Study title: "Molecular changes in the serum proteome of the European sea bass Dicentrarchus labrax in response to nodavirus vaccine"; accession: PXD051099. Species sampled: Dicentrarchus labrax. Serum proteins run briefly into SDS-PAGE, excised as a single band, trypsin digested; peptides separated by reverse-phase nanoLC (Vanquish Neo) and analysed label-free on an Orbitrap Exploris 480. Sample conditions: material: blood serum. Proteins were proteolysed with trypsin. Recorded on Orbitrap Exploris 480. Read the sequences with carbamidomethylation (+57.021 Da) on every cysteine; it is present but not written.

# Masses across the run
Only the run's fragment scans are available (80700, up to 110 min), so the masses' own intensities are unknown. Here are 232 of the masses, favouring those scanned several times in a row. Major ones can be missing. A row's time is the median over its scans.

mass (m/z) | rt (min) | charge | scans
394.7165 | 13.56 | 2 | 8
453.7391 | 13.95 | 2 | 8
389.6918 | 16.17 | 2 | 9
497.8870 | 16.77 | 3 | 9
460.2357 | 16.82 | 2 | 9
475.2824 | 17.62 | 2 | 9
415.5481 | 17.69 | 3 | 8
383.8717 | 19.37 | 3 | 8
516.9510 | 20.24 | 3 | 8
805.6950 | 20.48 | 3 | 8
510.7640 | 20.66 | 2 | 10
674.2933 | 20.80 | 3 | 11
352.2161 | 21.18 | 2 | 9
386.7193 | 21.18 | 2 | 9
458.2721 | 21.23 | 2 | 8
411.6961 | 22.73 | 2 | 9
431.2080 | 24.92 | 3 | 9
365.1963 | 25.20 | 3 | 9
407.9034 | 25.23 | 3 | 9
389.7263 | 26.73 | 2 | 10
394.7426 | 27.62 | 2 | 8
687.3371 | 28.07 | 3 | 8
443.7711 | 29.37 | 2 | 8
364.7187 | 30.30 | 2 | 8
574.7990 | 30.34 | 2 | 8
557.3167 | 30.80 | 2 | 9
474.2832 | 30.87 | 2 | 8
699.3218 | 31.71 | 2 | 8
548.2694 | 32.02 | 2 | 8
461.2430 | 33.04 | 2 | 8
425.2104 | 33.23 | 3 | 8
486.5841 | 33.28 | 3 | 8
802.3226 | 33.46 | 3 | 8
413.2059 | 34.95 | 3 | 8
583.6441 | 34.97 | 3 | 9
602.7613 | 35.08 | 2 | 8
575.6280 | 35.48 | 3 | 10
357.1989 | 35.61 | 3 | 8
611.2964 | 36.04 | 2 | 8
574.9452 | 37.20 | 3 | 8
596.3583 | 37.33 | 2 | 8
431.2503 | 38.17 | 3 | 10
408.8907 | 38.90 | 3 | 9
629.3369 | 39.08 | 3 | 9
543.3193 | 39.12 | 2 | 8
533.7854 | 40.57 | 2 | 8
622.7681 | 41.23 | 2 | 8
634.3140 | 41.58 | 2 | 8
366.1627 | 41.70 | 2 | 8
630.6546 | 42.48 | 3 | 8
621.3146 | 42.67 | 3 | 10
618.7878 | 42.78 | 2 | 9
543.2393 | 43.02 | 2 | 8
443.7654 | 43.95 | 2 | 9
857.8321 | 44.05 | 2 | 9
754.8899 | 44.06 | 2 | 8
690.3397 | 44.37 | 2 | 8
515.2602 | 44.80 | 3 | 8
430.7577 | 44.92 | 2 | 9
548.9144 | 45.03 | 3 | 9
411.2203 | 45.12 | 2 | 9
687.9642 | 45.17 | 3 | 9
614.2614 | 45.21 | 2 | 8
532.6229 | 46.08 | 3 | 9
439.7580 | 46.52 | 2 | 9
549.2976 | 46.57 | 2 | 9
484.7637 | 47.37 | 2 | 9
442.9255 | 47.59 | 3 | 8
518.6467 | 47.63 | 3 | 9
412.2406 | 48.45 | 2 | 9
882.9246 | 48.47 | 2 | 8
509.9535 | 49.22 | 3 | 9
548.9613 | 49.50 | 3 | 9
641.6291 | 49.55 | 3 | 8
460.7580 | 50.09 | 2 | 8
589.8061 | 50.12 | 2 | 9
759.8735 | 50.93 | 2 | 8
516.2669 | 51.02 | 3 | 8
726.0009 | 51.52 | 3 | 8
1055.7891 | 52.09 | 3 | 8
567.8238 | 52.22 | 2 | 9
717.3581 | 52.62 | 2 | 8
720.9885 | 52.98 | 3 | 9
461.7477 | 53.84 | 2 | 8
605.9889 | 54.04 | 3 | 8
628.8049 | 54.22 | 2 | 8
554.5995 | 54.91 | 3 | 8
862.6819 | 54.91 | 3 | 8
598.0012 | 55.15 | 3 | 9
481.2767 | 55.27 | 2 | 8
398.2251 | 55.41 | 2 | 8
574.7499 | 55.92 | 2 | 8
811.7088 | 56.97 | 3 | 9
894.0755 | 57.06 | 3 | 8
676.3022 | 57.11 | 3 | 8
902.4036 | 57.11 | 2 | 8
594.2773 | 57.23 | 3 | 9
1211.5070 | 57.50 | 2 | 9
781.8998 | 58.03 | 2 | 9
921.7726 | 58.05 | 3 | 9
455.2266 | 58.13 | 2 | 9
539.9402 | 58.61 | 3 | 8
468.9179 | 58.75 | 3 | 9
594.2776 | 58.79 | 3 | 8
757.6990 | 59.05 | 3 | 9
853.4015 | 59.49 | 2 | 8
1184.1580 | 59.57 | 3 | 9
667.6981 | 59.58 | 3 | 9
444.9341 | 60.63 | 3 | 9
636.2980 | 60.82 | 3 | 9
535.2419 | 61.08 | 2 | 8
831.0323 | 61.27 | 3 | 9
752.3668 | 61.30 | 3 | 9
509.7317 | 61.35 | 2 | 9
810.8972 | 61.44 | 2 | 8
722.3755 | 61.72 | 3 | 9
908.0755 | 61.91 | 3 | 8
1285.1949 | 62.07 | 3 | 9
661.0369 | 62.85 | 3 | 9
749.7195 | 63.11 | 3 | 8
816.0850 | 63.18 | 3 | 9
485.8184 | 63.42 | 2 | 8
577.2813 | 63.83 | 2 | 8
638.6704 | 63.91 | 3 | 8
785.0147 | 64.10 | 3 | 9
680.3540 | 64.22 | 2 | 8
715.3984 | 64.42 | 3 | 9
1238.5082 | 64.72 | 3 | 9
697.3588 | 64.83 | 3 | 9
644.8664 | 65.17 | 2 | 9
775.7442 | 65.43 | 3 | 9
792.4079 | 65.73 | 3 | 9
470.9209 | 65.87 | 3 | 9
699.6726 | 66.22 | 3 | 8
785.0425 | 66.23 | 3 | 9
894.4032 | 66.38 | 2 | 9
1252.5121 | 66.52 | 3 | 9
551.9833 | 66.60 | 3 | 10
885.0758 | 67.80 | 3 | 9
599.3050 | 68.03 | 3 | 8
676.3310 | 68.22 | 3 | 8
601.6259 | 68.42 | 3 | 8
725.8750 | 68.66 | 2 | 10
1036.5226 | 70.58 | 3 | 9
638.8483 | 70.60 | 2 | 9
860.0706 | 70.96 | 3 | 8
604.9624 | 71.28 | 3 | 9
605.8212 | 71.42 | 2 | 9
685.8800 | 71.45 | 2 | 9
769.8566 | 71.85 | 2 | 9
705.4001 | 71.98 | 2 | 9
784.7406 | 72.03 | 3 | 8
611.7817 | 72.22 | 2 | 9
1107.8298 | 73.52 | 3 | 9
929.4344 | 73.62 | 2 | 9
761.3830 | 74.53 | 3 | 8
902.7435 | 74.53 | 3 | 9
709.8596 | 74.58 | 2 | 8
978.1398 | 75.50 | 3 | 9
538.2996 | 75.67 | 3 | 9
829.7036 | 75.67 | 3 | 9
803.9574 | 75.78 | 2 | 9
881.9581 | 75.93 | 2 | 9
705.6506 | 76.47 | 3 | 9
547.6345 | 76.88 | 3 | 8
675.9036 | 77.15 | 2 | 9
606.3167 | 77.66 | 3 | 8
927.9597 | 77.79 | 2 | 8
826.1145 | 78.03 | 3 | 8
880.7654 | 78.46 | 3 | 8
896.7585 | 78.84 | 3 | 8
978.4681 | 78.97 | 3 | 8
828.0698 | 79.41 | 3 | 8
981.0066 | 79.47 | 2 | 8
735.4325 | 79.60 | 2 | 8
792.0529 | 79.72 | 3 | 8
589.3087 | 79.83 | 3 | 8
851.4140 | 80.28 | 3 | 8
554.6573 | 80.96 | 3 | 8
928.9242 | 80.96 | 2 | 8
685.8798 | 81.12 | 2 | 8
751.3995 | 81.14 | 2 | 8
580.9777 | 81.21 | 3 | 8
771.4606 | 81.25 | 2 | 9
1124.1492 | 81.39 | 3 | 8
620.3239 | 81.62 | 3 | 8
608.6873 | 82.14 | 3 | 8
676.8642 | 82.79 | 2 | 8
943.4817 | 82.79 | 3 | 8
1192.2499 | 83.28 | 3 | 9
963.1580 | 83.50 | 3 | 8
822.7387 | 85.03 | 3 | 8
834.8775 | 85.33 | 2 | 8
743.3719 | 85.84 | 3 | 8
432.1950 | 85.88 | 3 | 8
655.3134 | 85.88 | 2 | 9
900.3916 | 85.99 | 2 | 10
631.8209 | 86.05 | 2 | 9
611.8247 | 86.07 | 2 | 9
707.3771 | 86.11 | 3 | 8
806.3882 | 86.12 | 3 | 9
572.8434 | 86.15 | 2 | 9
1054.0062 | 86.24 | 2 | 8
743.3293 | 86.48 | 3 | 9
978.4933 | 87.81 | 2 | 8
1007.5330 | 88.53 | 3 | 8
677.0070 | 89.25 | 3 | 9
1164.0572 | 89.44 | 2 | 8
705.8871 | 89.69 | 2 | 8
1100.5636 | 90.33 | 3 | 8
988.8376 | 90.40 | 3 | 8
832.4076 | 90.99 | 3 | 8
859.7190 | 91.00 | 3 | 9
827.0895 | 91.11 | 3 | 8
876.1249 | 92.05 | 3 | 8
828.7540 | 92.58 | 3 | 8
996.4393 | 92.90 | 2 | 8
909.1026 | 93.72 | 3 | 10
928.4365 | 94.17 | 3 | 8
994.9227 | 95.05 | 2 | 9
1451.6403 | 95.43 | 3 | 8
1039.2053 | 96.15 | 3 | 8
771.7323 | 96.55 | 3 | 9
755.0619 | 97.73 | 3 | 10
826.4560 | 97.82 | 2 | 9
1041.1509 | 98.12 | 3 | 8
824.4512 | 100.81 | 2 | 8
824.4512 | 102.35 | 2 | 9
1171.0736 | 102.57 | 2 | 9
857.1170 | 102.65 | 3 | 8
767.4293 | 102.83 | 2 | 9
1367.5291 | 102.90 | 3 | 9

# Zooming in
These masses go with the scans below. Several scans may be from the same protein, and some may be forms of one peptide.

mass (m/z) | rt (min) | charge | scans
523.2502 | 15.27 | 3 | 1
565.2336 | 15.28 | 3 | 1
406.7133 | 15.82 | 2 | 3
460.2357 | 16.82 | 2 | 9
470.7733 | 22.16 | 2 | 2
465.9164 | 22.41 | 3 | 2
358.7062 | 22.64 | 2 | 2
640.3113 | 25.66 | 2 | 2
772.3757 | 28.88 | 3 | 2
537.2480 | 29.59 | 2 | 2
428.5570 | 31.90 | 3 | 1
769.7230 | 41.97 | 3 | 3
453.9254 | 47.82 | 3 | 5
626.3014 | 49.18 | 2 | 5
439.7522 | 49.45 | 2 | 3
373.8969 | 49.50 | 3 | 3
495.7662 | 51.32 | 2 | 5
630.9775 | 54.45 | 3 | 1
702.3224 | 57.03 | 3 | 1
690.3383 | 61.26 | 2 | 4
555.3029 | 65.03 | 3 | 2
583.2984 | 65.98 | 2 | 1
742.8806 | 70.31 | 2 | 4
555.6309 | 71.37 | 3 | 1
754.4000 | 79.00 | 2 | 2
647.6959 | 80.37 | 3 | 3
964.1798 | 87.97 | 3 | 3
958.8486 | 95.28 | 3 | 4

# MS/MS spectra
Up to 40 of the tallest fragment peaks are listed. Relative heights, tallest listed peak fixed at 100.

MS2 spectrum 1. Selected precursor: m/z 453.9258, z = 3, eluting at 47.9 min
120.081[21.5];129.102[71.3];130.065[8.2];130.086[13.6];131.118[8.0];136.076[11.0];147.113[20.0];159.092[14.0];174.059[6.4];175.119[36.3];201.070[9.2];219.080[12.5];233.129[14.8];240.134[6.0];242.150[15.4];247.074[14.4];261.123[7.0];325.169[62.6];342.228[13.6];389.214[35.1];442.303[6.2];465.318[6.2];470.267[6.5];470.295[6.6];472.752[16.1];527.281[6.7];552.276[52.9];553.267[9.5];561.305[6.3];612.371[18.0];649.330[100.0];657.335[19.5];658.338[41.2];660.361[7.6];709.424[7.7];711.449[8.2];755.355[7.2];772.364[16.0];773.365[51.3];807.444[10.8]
Interpretation: LQKLEVPYVDR
Assignment confidence: very high
Alternative assignments: none in contention
Peak identities: {"y1": 175.119, "y3": 389.214, "y4": 552.276, "y5": 649.330, "y5^2": 325.169, "b2": 242.150, "b5": 612.371, "b4-H2O": 465.318, "internal PY-CO": 233.129, "internal PY": 261.123, "internal KLEV": 470.295, "Imm-Y": 136.076}

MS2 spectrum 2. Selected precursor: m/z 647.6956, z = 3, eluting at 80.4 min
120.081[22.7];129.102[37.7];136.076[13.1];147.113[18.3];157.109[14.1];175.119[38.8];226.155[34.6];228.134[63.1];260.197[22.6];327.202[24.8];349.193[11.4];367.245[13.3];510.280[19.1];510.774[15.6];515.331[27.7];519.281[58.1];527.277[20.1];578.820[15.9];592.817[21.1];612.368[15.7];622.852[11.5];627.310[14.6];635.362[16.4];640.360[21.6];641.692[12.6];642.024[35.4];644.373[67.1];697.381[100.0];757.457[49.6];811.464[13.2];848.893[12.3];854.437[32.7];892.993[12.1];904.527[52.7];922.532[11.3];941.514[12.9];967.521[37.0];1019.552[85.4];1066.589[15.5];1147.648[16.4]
Interpretation: RPICLGPKDFIENLLR
Assignment confidence: very high
Alternative assignments: none in contention
Peak identities: {"y1": 175.119, "y4": 515.331, "y5": 644.373, "y6": 757.457, "y7": 904.527, "y8": 1019.552, "y8^2": 510.280, "y9": 1147.648, "y10^2": 622.852, "y15^2": 892.993, "b3": 367.245, "b4": 527.277, "b5": 640.360, "b6": 697.381, "b6^2": 349.193, "b8": 922.532, "b9^2": 519.281, "b10^2": 592.817, "y1-H2O": 157.109, "a5": 612.368, "p-H2O^3": 641.692, "p-NH3^3": 642.024, "internal PK": 226.155, "internal NL": 228.134, "Imm-F": 120.081}

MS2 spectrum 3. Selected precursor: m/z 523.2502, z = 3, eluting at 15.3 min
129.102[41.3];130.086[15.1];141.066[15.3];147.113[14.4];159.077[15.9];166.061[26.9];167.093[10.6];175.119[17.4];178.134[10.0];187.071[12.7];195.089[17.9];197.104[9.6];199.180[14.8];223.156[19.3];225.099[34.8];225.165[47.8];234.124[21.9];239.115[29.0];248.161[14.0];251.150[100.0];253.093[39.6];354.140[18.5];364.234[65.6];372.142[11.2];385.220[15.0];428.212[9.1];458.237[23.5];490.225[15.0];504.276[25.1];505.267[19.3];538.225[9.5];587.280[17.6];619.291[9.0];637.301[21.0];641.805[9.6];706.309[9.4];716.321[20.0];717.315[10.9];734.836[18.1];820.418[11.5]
Interpretation: VGEHDVSKEEGPER
Assignment confidence: very high
Alternative assignments: none in contention
Peak identities: {"y1": 175.119, "y4": 458.237, "y5": 587.280, "y6": 716.321, "y11^2": 641.805, "y13^2": 734.836, "y13^3": 490.225, "b5": 538.225, "b7-H2O": 706.309, "a2": 129.102}

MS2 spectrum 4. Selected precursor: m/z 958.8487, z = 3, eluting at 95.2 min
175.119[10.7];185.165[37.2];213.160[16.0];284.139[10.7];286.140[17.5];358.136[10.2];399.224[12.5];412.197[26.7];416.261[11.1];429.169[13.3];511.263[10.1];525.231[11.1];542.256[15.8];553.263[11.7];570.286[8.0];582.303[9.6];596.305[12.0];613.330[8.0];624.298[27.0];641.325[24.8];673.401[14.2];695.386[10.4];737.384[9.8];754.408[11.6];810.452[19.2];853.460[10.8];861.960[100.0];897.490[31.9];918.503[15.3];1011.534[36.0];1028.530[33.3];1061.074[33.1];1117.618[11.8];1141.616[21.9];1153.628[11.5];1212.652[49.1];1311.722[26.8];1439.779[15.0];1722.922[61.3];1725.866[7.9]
Interpretation: IVGGNEAIVGEIPWQVALMSHSAVLQR
Assignment confidence: very high
Alternative assignments: none in contention
Peak identities: {"y1": 175.119, "y3": 416.261, "y6": 673.401, "y7": 810.452, "y8": 897.490, "y9": 1028.530, "y10": 1141.616, "y11": 1212.652, "y12": 1311.722, "y13": 1439.779, "y15": 1722.922, "y15^2": 861.960, "y16^2": 918.503, "y18^2": 1011.534, "y19^2": 1061.074, "y20^2": 1117.618, "b2": 213.160, "b6": 570.286, "b7": 641.325, "b8": 754.408, "b6-NH3": 553.263, "b7-NH3": 624.298, "b8-NH3": 737.384, "a2": 185.165, "a7": 613.330, "internal PW": 284.139, "internal VGE": 286.140, "internal GGNE": 358.136, "internal IVGE": 399.224, "internal PWQ": 412.197, "internal PWQV": 511.263, "internal PWQVA": 582.303, "internal PWQVAL": 695.386}

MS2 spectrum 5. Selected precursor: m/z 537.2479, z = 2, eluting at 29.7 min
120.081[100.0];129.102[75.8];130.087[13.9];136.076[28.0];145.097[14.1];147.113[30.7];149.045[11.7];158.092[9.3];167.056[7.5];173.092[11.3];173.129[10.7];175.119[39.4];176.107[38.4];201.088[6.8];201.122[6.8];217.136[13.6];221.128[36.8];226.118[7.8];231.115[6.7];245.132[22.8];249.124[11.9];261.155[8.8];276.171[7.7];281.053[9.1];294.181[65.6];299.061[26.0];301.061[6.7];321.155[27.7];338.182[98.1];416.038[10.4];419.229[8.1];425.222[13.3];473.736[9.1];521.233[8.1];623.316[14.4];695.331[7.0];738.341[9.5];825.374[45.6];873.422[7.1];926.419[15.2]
Interpretation: FTSDGFGTNK
Assignment confidence: very high
Alternative assignments: none in contention
Peak identities: {"y1": 147.113, "y2": 261.155, "y4": 419.229, "y6": 623.316, "y7": 738.341, "y8": 825.374, "y9": 926.419, "b2": 249.124, "y1-H2O": 129.102, "y1-NH3": 130.087, "b2-H2O": 231.115, "a2": 221.128, "Imm-F": 120.081}

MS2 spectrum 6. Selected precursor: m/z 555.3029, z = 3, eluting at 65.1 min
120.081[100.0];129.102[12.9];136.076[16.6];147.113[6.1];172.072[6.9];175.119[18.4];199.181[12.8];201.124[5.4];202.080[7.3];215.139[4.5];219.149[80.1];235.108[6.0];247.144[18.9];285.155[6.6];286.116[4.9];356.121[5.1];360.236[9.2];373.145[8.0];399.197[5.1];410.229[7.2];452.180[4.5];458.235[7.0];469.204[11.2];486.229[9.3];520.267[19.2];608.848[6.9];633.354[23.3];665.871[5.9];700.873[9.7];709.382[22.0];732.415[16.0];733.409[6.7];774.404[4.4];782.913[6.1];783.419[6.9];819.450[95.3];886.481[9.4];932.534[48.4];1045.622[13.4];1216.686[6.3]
Interpretation: VFSNGNLISVLCGKR
Assignment confidence: very high
Alternative assignments: none in contention
Peak identities: {"y1": 175.119, "y3": 360.236, "y4": 520.267, "y5": 633.354, "y6": 732.415, "y7": 819.450, "y7^2": 410.229, "y8": 932.534, "y9": 1045.622, "y11": 1216.686, "y11^2": 608.848, "y12^2": 665.871, "y13^2": 709.382, "y14^2": 782.913, "b2": 247.144, "y13-NH3^2": 700.873, "y14-NH3^2": 774.404, "a2": 219.149, "internal NG": 172.072, "internal IS": 201.124, "internal SN": 202.080, "internal FS": 235.108, "internal GNL": 285.155, "internal NGN": 286.116, "internal SNGN": 373.145, "internal NGNL": 399.197, "Imm-F": 120.081, "y14^2 13C": 783.419}

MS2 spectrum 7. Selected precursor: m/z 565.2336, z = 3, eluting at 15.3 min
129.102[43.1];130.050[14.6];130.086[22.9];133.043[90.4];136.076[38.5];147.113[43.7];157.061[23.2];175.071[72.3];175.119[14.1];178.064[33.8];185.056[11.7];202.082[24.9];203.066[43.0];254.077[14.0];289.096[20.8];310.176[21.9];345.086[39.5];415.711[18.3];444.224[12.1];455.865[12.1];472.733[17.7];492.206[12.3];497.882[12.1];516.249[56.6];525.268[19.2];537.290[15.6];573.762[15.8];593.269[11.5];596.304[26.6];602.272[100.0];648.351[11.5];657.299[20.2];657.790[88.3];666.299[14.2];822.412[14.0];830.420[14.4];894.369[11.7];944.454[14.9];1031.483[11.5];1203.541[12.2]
Interpretation: DSCQGDSGGPHATNYK
Assignment confidence: very high
Alternative assignments: none in contention
Peak identities: {"y1": 147.113, "y2": 310.176, "y4": 525.268, "y5": 596.304, "y7": 830.420, "y7^2": 415.711, "y8^2": 444.224, "y9": 944.454, "y9^2": 472.733, "y10": 1031.483, "y10^2": 516.249, "y11^2": 573.762, "y12": 1203.541, "y12^2": 602.272, "y13^2": 666.299, "y14^3": 497.882, "b2": 203.066, "y1-H2O": 129.102, "y1-NH3": 130.086, "y12-H2O^2": 593.269, "y13-H2O^2": 657.299, "y13-NH3^2": 657.790, "b2-H2O": 185.056, "b3-H2O": 345.086, "a2": 175.071, "internal SGG": 202.082, "internal CQ": 289.096, "Imm-C(cam)": 133.043, "Imm-Y": 136.076}

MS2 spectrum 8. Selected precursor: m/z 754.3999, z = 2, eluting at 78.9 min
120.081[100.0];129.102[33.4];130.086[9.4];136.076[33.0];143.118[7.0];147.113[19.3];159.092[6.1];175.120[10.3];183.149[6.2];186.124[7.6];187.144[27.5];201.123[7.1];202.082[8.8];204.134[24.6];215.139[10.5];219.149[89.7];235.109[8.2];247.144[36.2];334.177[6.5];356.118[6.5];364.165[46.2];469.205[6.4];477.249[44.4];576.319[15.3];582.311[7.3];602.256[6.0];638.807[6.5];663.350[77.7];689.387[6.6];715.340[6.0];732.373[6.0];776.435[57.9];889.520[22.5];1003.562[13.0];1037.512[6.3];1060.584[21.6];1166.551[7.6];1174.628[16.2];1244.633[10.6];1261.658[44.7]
Relative to scan 6, the neutral mass is about 156.10 Da lighter. Recurring here: that scan's b2. Moved by the same mass: scan 6's y3 to 204.134 (y2 here), y4 to 364.165 (y3 here), y5 to 477.249 (y4 here), y6 to 576.319 (y5 here), y7 to 663.350 (y6 here).
Interpretation: VFSNGNLISVLCGK
Assignment confidence: very high
Alternative assignments: none in contention
Peak identities: {"y1": 147.113, "y2": 204.134, "y3": 364.165, "y4": 477.249, "y5": 576.319, "y6": 663.350, "y7": 776.435, "y8": 889.520, "y9": 1003.562, "y10": 1060.584, "y11": 1174.628, "y12": 1261.658, "b2": 247.144, "b3": 334.177, "b7": 732.373, "y1-H2O": 129.102, "y1-NH3": 130.086, "y2-H2O": 186.124, "y12-NH3": 1244.633, "b6-NH3": 602.256, "b7-NH3": 715.340, "a2": 219.149, "internal IS": 201.123, "internal SN": 202.082, "internal FS": 235.109, "Imm-F": 120.081}

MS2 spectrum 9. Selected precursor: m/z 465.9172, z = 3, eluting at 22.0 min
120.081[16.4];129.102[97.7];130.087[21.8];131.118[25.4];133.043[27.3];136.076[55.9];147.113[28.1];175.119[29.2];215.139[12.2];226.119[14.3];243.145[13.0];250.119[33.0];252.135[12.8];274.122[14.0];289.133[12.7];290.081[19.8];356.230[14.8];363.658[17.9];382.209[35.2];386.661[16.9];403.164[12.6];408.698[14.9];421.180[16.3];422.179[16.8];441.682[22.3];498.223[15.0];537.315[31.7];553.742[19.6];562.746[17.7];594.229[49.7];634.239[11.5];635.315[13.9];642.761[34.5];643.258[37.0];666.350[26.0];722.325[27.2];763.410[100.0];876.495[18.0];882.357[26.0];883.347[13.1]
Interpretation: NYNKLPEAYRK
Assignment confidence: very high
Alternative assignments: none in contention
Peak identities: {"y1": 147.113, "y4": 537.315, "y6": 763.410, "y6^2": 382.209, "y7": 876.495, "y1-H2O": 129.102, "y1-NH3": 130.087, "a2": 250.119, "internal NKL": 356.230, "Imm-Y": 136.076}
Probable second peptide in the scan: LCELCKGDCSR (3+), giving y1 175.119, b2 274.122, b3 403.164, y3 422.179, y5 594.229, y6 722.325, y7 882.357

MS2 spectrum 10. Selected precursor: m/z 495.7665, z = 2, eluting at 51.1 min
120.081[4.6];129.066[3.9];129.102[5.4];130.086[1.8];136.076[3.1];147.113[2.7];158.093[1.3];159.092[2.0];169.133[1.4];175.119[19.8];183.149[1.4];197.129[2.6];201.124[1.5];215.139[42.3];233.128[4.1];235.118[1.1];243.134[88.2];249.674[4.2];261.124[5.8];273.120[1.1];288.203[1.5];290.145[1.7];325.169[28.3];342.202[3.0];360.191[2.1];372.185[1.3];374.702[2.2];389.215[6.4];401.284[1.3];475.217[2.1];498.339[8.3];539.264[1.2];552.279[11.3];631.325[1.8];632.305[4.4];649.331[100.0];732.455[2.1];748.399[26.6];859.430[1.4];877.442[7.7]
Relative to scan 1, the neutral mass is about 369.24 Da lighter. Recurring here: scan 1's y1, y3, y4, y5 and y5^2. Shifted by that mass: scan 1's b5 to 243.134 (b2 here).
Interpretation: LEVPYVDR
Assignment confidence: very high
Alternative assignments: none in contention
Peak identities: {"y1": 175.119, "y2": 290.145, "y3": 389.215, "y4": 552.279, "y5": 649.331, "y5^2": 325.169, "y6": 748.399, "y6^2": 374.702, "y7": 877.442, "b2": 243.134, "b3": 342.202, "y1-NH3": 158.093, "y2-NH3": 273.120, "y3-NH3": 372.185, "y5-H2O": 631.325, "y5-NH3": 632.305, "y7-H2O": 859.430, "a2": 215.139, "internal VP-CO": 169.133, "internal VP": 197.129, "internal PY-CO": 233.128, "internal PY": 261.124, "internal VPY": 360.191, "internal PYVD": 475.217, "Imm-Y": 136.076}

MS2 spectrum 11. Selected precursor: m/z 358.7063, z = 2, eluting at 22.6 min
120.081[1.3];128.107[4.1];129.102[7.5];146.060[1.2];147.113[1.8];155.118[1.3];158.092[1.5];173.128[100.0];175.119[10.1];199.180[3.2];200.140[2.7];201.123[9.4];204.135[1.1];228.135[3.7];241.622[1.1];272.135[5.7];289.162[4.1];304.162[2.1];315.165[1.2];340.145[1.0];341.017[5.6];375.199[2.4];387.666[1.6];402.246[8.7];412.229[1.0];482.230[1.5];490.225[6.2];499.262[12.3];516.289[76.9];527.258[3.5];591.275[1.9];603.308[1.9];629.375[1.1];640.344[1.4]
Interpretation: no confident match

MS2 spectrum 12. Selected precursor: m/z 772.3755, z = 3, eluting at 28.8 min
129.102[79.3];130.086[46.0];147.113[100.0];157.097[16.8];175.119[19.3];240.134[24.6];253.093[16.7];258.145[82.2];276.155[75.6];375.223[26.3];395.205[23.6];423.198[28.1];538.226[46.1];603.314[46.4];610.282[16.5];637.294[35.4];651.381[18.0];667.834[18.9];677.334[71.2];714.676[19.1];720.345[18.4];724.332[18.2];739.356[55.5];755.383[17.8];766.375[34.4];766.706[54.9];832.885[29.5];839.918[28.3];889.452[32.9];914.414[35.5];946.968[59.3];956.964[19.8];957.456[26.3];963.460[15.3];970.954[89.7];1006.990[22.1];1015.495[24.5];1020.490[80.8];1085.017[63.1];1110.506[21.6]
Relative to scan 3, the neutral mass is about 747.38 Da heavier. Recurring here: scan 3's b5. Shifted by that mass, divided by the ion's charge: that scan's y11^2 to 1015.495 (y17^2 here), y13^3 to 739.356 (y19^3 here).
Interpretation: VGEHDVSKEEGPERDYLVEK
Assignment confidence: very high
Alternative assignments: none in contention
Peak identities: {"y1": 147.113, "y2": 276.155, "y3": 375.223, "y10^2": 603.314, "y11^2": 667.834, "y14^2": 839.918, "y15^2": 889.452, "y16^2": 946.968, "y17^2": 1015.495, "y17^3": 677.334, "y18^3": 720.345, "y19^3": 739.356, "b2": 157.097, "b4": 423.198, "b5": 538.226, "b6": 637.294, "b7": 724.332, "b10": 1110.506, "b15^2": 832.885, "b16^2": 914.414, "b17^2": 970.954, "b18^2": 1020.490, "b19^2": 1085.017, "y1-NH3": 130.086, "y17-NH3^2": 1006.990, "b9-H2O": 963.460, "a2": 129.102, "a3": 258.145, "a4": 395.205, "p-H2O^3": 766.375, "p-NH3^3": 766.706, "internal HD": 253.093}

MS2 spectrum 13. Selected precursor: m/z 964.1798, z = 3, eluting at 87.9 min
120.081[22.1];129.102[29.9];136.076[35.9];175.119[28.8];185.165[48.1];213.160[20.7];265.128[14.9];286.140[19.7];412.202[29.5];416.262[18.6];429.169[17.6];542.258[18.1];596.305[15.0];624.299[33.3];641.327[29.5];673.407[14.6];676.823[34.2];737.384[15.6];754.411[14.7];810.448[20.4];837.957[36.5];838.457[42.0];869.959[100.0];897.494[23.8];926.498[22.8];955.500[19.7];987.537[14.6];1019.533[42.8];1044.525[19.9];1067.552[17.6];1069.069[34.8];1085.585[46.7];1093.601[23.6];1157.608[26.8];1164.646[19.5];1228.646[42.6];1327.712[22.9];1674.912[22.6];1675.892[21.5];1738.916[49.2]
Against scan 4, the neutral mass is about 15.99 Da heavier. The peaks in common include scan 4's b2, b7, b8, y1, y3, y6, y7 and y8. Moved by the same mass: that scan's y9 to 1044.525, y10 to 1157.608, y11 to 1228.646, y12 to 1327.712, y15 to 1738.916.
Interpretation: IVGGNEAIVGEIPWQVALM[+15.9949]SHSAVLQR
Assignment confidence: very high
Alternative assignments: none in contention
Peak identities: {"y1": 175.119, "y3": 416.262, "y6": 673.407, "y7": 810.448, "y8": 897.494, "y9": 1044.525, "y10": 1157.608, "y11": 1228.646, "y12": 1327.712, "y15": 1738.916, "y15^2": 869.959, "y16^2": 926.498, "y18^2": 1019.533, "y19^2": 1069.069, "b2": 213.160, "b7": 641.327, "b8": 754.411, "y11-CH4SO": 1164.646, "y15-CH4SO": 1674.912, "y15-CH4SO^2": 837.957, "y18-CH4SO^2": 987.537, "b7-NH3": 624.299, "b8-NH3": 737.384, "a2": 185.165, "internal VGE": 286.140, "y15-CH4SO^2 13C": 838.457}

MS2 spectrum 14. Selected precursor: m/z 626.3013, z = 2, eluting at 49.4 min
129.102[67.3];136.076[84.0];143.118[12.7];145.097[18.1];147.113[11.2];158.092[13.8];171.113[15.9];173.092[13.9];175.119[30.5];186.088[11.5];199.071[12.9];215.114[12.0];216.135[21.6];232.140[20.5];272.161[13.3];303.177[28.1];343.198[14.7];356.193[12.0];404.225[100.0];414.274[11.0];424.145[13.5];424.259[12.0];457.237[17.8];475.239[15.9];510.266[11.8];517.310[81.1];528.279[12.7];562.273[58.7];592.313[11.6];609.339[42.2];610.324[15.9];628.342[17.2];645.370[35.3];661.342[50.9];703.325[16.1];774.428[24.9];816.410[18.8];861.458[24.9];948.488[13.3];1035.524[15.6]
Interpretation: ESSSSLVSGWGR
Assignment confidence: very high
Alternative assignments: none in contention
Peak identities: {"y1": 175.119, "y2": 232.140, "y4": 475.239, "y5": 562.273, "y6": 661.342, "y7": 774.428, "y8": 861.458, "y9": 948.488, "y10": 1035.524, "y1-NH3": 158.092, "y2-NH3": 215.114, "b2-H2O": 199.071}

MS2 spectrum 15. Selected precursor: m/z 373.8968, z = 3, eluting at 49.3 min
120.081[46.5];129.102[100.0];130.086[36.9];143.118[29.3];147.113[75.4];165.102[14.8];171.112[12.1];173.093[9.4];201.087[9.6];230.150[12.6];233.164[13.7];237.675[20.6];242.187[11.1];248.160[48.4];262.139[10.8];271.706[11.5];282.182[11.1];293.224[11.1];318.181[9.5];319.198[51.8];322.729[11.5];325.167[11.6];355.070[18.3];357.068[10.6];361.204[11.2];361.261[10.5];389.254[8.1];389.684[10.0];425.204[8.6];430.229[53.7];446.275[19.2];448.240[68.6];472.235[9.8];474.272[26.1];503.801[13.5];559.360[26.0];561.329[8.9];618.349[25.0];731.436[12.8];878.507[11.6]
Interpretation: LKFLGLEATK
Assignment confidence: very high
Alternative assignments: none in contention
Peak identities: {"y1": 147.113, "y2": 248.160, "y3": 319.198, "y4": 448.240, "y5": 561.329, "y6": 618.349, "y7": 731.436, "y8": 878.507, "y9^2": 503.801, "b2": 242.187, "b3": 389.254, "b5": 559.360, "y1-H2O": 129.102, "y1-NH3": 130.086, "y2-H2O": 230.150, "y4-H2O": 430.229, "a3": 361.261, "internal LG-CO": 143.118, "internal LG": 171.112, "internal AT": 173.093, "internal EA": 201.087, "internal FLG": 318.181, "internal KFLG": 446.275, "Imm-F": 120.081}

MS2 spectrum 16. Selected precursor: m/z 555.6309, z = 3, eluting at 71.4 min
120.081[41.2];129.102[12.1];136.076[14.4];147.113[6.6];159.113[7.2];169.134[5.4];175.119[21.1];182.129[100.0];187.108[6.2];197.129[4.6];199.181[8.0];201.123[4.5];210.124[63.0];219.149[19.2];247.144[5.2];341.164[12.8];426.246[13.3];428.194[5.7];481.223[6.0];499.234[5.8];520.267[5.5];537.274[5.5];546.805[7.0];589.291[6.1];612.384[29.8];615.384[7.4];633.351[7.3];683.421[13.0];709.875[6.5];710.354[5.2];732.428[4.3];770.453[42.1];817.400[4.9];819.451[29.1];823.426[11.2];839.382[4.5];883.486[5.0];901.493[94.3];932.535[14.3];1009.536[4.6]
Relative to scan 6, the neutral mass is about 0.98 Da heavier. The peaks in common include scan 6's b2, y1, y4, y5, y7 and y8. Moved by the same mass, divided by the ion's charge: scan 6's y13^2 to 709.875.
Interpretation: VFSN[+0.9840]GNLISVLCGKR
Assignment confidence: moderate
Alternative assignments: VFSNGN[+0.9840]LISVLCGKR, very low
Peak identities for the leading candidate: {"y1": 175.119, "y4": 520.267, "y5": 633.351, "y7": 819.451, "y8": 932.535, "y13^2": 709.875, "b2": 247.144, "a2": 219.149, "Imm-F": 120.081}

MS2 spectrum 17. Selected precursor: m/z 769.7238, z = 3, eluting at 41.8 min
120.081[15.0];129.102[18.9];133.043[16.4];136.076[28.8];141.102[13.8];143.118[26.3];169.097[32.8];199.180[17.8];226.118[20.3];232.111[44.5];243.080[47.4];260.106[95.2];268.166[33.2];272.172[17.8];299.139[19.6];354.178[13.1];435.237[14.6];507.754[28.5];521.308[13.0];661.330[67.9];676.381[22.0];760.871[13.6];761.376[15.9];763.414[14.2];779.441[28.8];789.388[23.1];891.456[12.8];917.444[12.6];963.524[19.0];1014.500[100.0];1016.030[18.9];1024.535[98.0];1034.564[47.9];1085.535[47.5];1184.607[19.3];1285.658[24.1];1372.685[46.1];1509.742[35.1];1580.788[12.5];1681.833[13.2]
Interpretation: VCPAVVTAHSTVAPQQPEYPR
Assignment confidence: very high
Alternative assignments: none in contention
Peak identities: {"y2": 272.172, "y3": 435.237, "y5": 661.330, "y6": 789.388, "y7": 917.444, "y8": 1014.500, "y8^2": 507.754, "y9": 1085.535, "y10": 1184.607, "y11": 1285.658, "y12": 1372.685, "y13": 1509.742, "y14": 1580.788, "y15": 1681.833, "y19^2": 1024.535, "b2": 260.106, "a2": 232.111, "internal PA-CO": 141.102, "internal PA": 169.097, "internal PQ": 226.118, "internal PAV": 268.166, "internal PQQ": 354.178, "Imm-C(cam)": 133.043, "Imm-Y": 136.076}

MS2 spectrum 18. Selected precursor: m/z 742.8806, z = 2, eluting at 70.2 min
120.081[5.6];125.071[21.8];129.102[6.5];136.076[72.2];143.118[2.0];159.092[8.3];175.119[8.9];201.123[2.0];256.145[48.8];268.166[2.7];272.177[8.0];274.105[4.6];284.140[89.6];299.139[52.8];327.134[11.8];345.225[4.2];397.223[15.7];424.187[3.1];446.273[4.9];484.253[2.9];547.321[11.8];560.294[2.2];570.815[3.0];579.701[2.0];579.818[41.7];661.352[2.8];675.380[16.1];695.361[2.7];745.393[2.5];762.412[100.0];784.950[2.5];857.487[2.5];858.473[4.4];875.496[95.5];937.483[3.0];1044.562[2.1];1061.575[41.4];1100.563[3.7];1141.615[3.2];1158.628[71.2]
Interpretation: YYPWISQTTGIR
Assignment confidence: very high
Alternative assignments: none in contention
Peak identities: {"y1": 175.119, "y3": 345.225, "y4": 446.273, "y5": 547.321, "y6": 675.380, "y7": 762.412, "y8": 875.496, "y9": 1061.575, "y10": 1158.628, "y10^2": 579.818, "y11^2": 661.352, "b2": 327.134, "b3": 424.187, "y8-H2O": 857.487, "y8-NH3": 858.473, "y10-H2O^2": 570.815, "a2": 299.139, "internal IS": 201.123, "internal PW-CO": 256.145, "internal PW": 284.140, "internal PWI": 397.223, "internal PWIS": 484.253, "Imm-Y": 136.076, "Imm-W": 159.092}

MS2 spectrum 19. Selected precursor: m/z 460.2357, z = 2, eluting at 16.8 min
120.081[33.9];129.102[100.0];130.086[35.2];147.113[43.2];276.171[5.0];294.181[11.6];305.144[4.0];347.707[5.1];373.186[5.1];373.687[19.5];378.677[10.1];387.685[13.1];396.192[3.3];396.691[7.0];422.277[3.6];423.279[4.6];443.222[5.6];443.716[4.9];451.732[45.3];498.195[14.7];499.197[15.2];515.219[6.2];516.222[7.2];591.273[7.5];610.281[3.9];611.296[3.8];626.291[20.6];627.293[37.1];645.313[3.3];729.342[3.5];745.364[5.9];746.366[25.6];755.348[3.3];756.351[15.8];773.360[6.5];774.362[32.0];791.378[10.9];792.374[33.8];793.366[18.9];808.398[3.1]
Interpretation: none found

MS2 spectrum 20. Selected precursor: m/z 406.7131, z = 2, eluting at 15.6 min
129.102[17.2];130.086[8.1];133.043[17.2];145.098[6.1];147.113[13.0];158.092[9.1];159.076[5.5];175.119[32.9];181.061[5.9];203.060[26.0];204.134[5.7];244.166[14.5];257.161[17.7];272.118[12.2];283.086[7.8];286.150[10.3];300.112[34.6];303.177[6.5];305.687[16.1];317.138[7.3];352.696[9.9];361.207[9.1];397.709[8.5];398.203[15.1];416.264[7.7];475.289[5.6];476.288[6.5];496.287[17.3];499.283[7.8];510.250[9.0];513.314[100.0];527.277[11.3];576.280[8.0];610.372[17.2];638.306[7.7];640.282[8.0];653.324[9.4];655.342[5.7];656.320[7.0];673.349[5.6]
Interpretation: not identified

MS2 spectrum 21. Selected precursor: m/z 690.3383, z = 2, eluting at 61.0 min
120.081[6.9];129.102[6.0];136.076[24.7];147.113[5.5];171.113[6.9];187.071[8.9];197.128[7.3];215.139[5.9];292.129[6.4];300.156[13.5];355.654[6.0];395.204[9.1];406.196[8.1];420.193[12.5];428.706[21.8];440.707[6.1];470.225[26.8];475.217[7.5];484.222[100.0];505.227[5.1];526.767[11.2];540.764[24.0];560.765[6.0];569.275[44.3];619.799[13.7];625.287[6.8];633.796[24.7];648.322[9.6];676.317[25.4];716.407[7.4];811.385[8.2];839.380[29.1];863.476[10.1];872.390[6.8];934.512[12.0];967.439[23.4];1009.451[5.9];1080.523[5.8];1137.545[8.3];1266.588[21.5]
Interpretation: ESTTNMDILDIK
Assignment confidence: low
Alternative assignments: none in contention
Peak identities: {"y1": 147.113, "y6": 716.407, "y1-H2O": 129.102}

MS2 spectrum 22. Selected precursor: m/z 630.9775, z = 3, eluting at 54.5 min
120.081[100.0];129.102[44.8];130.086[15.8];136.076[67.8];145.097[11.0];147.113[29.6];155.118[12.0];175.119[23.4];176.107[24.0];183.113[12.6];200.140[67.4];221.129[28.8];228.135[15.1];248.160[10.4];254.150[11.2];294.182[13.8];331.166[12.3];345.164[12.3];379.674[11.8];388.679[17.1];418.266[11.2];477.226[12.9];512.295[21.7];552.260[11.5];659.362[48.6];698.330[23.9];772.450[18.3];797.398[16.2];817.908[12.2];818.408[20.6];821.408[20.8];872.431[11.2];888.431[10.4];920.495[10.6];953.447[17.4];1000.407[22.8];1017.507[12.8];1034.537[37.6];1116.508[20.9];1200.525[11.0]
Interpretation: FTSDGFGTNKGFSLHFK picked at isotope +1
Assignment confidence: low
Alternative assignments: none in contention
Peak identities: {"y1": 147.113, "y2": 294.182, "y15^2": 821.408, "y1-H2O": 129.102, "y1-NH3": 130.086, "y7-NH3": 818.408, "a2": 221.129, "Imm-F": 120.081}

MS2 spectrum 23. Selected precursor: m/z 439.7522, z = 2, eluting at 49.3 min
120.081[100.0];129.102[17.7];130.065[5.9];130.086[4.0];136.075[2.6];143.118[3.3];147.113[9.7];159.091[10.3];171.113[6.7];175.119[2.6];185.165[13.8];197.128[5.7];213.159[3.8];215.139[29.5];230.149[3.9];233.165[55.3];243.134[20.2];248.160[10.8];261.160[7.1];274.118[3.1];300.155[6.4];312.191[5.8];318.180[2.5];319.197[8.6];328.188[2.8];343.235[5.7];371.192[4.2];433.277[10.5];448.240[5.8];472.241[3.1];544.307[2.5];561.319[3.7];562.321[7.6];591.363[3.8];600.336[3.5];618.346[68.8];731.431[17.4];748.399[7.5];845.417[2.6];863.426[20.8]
Compared with scan 15, this peptide measures about 241.18 Da lighter. Shared peaks include that scan's y1, y2, y3, y4, y5, y6 and y7. Moved by the same mass: that scan's b5 to 318.180 (b3 here).
Interpretation: FLGLEATK
Assignment confidence: very high
Alternative assignments: none in contention
Peak identities: {"y1": 147.113, "y2": 248.160, "y3": 319.197, "y4": 448.240, "y5": 561.319, "y6": 618.346, "y7": 731.431, "b2": 261.160, "b3": 318.180, "y1-H2O": 129.102, "y1-NH3": 130.086, "y2-H2O": 230.149, "y6-H2O": 600.336, "a2": 233.165, "internal LG-CO": 143.118, "internal LG": 171.113, "internal GLE": 300.155, "internal GLEA": 371.192, "Imm-F": 120.081}
Probable second peptide in the scan: IELVDWEGTKK (3+), giving b2 243.134, y4 433.277, y5 562.321, y6 748.399, y7 863.426

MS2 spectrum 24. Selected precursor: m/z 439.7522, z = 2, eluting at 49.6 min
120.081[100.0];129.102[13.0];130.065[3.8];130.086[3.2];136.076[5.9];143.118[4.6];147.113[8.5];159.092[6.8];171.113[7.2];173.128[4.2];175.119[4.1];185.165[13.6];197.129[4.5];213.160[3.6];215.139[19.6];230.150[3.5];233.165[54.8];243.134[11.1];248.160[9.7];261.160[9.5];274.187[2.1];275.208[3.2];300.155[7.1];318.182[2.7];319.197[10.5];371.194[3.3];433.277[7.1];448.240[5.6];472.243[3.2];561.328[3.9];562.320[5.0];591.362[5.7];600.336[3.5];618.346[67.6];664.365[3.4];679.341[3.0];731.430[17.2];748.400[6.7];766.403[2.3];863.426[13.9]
The same precursor as scan 23 and at about the same time. The peaks in common include scan 23's b3, y1, y2, y3, y4, y5, y6 and y7.
Interpretation: FLGLEATK
Assignment confidence: very high
Alternative assignments: none in contention
Peak identities: {"y1": 147.113, "y2": 248.160, "y3": 319.197, "y4": 448.240, "y5": 561.328, "y6": 618.346, "y7": 731.430, "b2": 261.160, "b3": 318.182, "y1-H2O": 129.102, "y1-NH3": 130.086, "y2-H2O": 230.150, "y6-H2O": 600.336, "a2": 233.165, "internal LG-CO": 143.118, "internal LG": 171.113, "internal GLE": 300.155, "internal GLEA": 371.194, "Imm-F": 120.081}
Probable second peptide in the scan: IELVDWEGTKK (3+), giving b2 243.134, y2 275.208, y4 433.277, y5 562.320, y6 748.400, y7 863.426

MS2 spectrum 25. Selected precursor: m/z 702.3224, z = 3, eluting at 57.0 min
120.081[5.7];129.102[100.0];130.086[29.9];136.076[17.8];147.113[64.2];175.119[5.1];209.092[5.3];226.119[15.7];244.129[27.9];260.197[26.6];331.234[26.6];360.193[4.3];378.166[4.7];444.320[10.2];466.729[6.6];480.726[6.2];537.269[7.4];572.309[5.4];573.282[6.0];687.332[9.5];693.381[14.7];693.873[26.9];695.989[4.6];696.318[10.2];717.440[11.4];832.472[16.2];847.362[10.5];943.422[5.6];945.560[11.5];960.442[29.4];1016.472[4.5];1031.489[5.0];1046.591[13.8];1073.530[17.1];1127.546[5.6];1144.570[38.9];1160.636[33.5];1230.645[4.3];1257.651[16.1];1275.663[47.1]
Interpretation: VTEEADRCAIQ[-17.0265]EPM[+15.9949]SELK
Assignment confidence: very low
Alternative assignments: none in contention
Peak identities: {"y1": 147.113, "y2": 260.197, "y8": 960.442, "y8^2": 480.726, "y9": 1073.530, "y9^2": 537.269, "y10": 1144.570, "y1-H2O": 129.102, "y1-NH3": 130.086, "y8-NH3": 943.422, "y10-NH3": 1127.546, "p-H2O^3": 696.318}

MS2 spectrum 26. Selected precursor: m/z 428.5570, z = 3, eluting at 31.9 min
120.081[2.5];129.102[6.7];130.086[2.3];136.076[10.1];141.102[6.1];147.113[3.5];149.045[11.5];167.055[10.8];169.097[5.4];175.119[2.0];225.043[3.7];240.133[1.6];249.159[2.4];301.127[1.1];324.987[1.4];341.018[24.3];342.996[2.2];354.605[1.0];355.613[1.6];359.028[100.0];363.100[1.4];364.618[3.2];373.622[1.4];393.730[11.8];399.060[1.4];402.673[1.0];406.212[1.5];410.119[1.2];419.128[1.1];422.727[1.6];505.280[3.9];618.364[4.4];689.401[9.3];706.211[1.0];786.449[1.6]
Interpretation: YIYHHFYLK
Assignment confidence: high
Alternative assignments: none in contention
Peak identities: {"y1": 147.113, "y6^2": 422.727, "y1-H2O": 129.102, "y1-NH3": 130.086, "a2": 249.159, "Imm-F": 120.081, "Imm-Y": 136.076}
Probable second peptide in the scan: APAIVCVK (2+), giving b2 169.097, b3 240.133, y3 406.212, y4 505.280, y5 618.364, y6 689.401, y7 786.449

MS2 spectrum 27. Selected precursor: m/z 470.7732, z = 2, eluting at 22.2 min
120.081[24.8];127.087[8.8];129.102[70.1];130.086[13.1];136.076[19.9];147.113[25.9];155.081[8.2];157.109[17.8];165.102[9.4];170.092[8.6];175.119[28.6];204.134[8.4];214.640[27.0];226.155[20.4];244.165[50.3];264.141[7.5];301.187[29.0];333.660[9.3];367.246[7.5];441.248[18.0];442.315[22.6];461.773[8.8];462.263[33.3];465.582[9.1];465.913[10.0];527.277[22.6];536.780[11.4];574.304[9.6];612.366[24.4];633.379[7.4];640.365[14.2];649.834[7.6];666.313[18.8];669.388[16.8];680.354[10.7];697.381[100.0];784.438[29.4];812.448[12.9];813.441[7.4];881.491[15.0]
Interpretation: RPICLGPK
Assignment confidence: low
Alternative assignments: RPICIGPK, low
Peak identities for the leading candidate: {"y1": 147.113, "y2": 244.165, "y3": 301.187, "y5": 574.304, "y7": 784.438, "b3": 367.246, "b4": 527.277, "b4^2": 264.141, "b5": 640.365, "b6": 697.381, "y1-H2O": 129.102, "y1-NH3": 130.086, "y2-H2O": 226.155, "b6-NH3": 680.354, "a5": 612.366, "a6": 669.388, "p-H2O^2": 461.773, "p-NH3^2": 462.263, "internal GP-CO": 127.087, "internal GP": 155.081}

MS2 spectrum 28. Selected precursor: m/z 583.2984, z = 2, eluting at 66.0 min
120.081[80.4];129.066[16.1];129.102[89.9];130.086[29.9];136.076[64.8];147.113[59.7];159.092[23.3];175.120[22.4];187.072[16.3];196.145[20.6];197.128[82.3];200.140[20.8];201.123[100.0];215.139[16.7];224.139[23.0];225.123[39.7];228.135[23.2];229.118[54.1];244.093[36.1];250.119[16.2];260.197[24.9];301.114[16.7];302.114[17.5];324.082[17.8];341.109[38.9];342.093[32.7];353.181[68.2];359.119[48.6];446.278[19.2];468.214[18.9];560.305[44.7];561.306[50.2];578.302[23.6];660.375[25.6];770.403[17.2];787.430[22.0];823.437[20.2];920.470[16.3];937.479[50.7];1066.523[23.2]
Interpretation: VENYVDWIK
Assignment confidence: very high
Alternative assignments: none in contention
Peak identities: {"y1": 147.113, "y2": 260.197, "y3": 446.278, "y4": 561.306, "y5": 660.375, "y6": 823.437, "y7": 937.479, "y8": 1066.523, "b2": 229.118, "y1-H2O": 129.102, "y1-NH3": 130.086, "a2": 201.123, "Imm-Y": 136.076, "Imm-W": 159.092}

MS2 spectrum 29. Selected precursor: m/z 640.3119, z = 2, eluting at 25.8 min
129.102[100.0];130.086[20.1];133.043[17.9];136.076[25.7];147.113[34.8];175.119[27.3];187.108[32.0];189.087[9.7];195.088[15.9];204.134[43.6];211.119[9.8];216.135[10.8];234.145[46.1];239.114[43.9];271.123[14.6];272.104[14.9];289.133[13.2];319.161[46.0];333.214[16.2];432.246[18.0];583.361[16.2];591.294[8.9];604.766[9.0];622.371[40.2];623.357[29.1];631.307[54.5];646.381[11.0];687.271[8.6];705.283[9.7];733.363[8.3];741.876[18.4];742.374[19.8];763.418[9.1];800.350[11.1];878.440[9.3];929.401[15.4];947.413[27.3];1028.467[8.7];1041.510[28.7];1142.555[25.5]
Interpretation: KPDSEENFVSK
Assignment confidence: high
Alternative assignments: none in contention
Peak identities: {"y1": 147.113, "y2": 234.145, "y3": 333.214, "b7": 800.350, "b8": 947.413, "y1-H2O": 129.102, "y1-NH3": 130.086, "y2-H2O": 216.135, "b8-H2O": 929.401, "b9-H2O": 1028.467, "p-H2O^2": 631.307}

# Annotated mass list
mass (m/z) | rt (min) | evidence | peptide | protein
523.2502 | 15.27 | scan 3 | VGEHDVSKEEGPER | f9b
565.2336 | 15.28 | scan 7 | DSCQGDSGGPHATNYK | f9b
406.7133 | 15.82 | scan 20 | unknown | -
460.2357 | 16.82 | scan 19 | unknown | -
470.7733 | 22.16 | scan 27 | RPICLGPK (I or L uncertain) | f9b
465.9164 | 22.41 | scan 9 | NYNKLPEAYRK | Retinoic acid receptor responder protein 2 (A0A8P4GBT2)
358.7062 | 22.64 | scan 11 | unknown | -
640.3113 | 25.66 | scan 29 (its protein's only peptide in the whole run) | KPDSEENFVSK | PADI2 (rests on one peptide)
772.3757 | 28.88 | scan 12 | VGEHDVSKEEGPERDYLVEK | f9b
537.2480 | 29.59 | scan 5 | FTSDGFGTNK | Complement component 1, r subcomponent (A0A8P4KMZ6)
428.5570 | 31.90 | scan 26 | YIYHHFYLK | Retinoic acid receptor responder protein 2 (A0A8P4GBT2)
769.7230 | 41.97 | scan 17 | VCPAVVTAHSTVAPQQPEYPR | Complement component 1, r subcomponent (A0A8P4KMZ6)
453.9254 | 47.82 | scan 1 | LQKLEVPYVDR | f9b
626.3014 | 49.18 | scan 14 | ESSSSLVSGWGR | f9b
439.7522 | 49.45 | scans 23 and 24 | FLGLEATK | f9b
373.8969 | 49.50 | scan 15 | LKFLGLEATK | f9b
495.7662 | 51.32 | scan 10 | LEVPYVDR | f9b
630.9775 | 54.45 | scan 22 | FTSDGFGTNKGFSLHFK picked at isotope +1 (uncertain) | Complement component 1, r subcomponent (A0A8P4KMZ6), if the peptide is right
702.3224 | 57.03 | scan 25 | VTEEADRCAIQ[-17.0265]EPM[+15.9949]SELK (only a guess) | Dystonin (A0A8C4NX57), if the peptide is right
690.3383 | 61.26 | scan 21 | ESTTNMDILDIK (only a guess) | -
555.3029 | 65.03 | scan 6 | VFSNGNLISVLCGKR | Complement component 1, r subcomponent (A0A8P4KMZ6)
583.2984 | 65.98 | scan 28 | VENYVDWIK | Complement component 1, r subcomponent (A0A8P4KMZ6)
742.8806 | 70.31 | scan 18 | YYPWISQTTGIR | f9b
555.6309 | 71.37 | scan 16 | VFSN[+0.9840]GNLISVLCGKR (site uncertain) | Complement component 1, r subcomponent (A0A8P4KMZ6)
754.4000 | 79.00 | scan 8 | VFSNGNLISVLCGK | Complement component 1, r subcomponent (A0A8P4KMZ6)
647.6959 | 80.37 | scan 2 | RPICLGPKDFIENLLR | f9b
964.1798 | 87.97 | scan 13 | IVGGNEAIVGEIPWQVALM[+15.9949]SHSAVLQR | f9b
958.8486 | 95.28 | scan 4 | IVGGNEAIVGEIPWQVALMSHSAVLQR | f9b

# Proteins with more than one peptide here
- Scans 1, 2, 3, 4, 7, 10, 12, 13, 14, 15, 18, 23, 24 and 27: 12 peptides of Coagulation factor IX (f9b, A0A8P4GRJ5). These scans cover residues 323-349, 385-404, 438-486, 512-527 and 557-568 of its 570 residues.
- Scans 5, 6, 8, 16, 17 and 28: 5 peptides of Complement component 1, r subcomponent (A0A8P4KMZ6). These scans cover residues 72-86, 270-279, 291-311 and 677-685 of its 700 residues. Scan 22 may belong here too.
- Scans 9 and 26: 2 peptides of Retinoic acid receptor responder protein 2 (A0A8P4GBT2). These scans cover residues 23-33 and 71-79 of its 162 residues.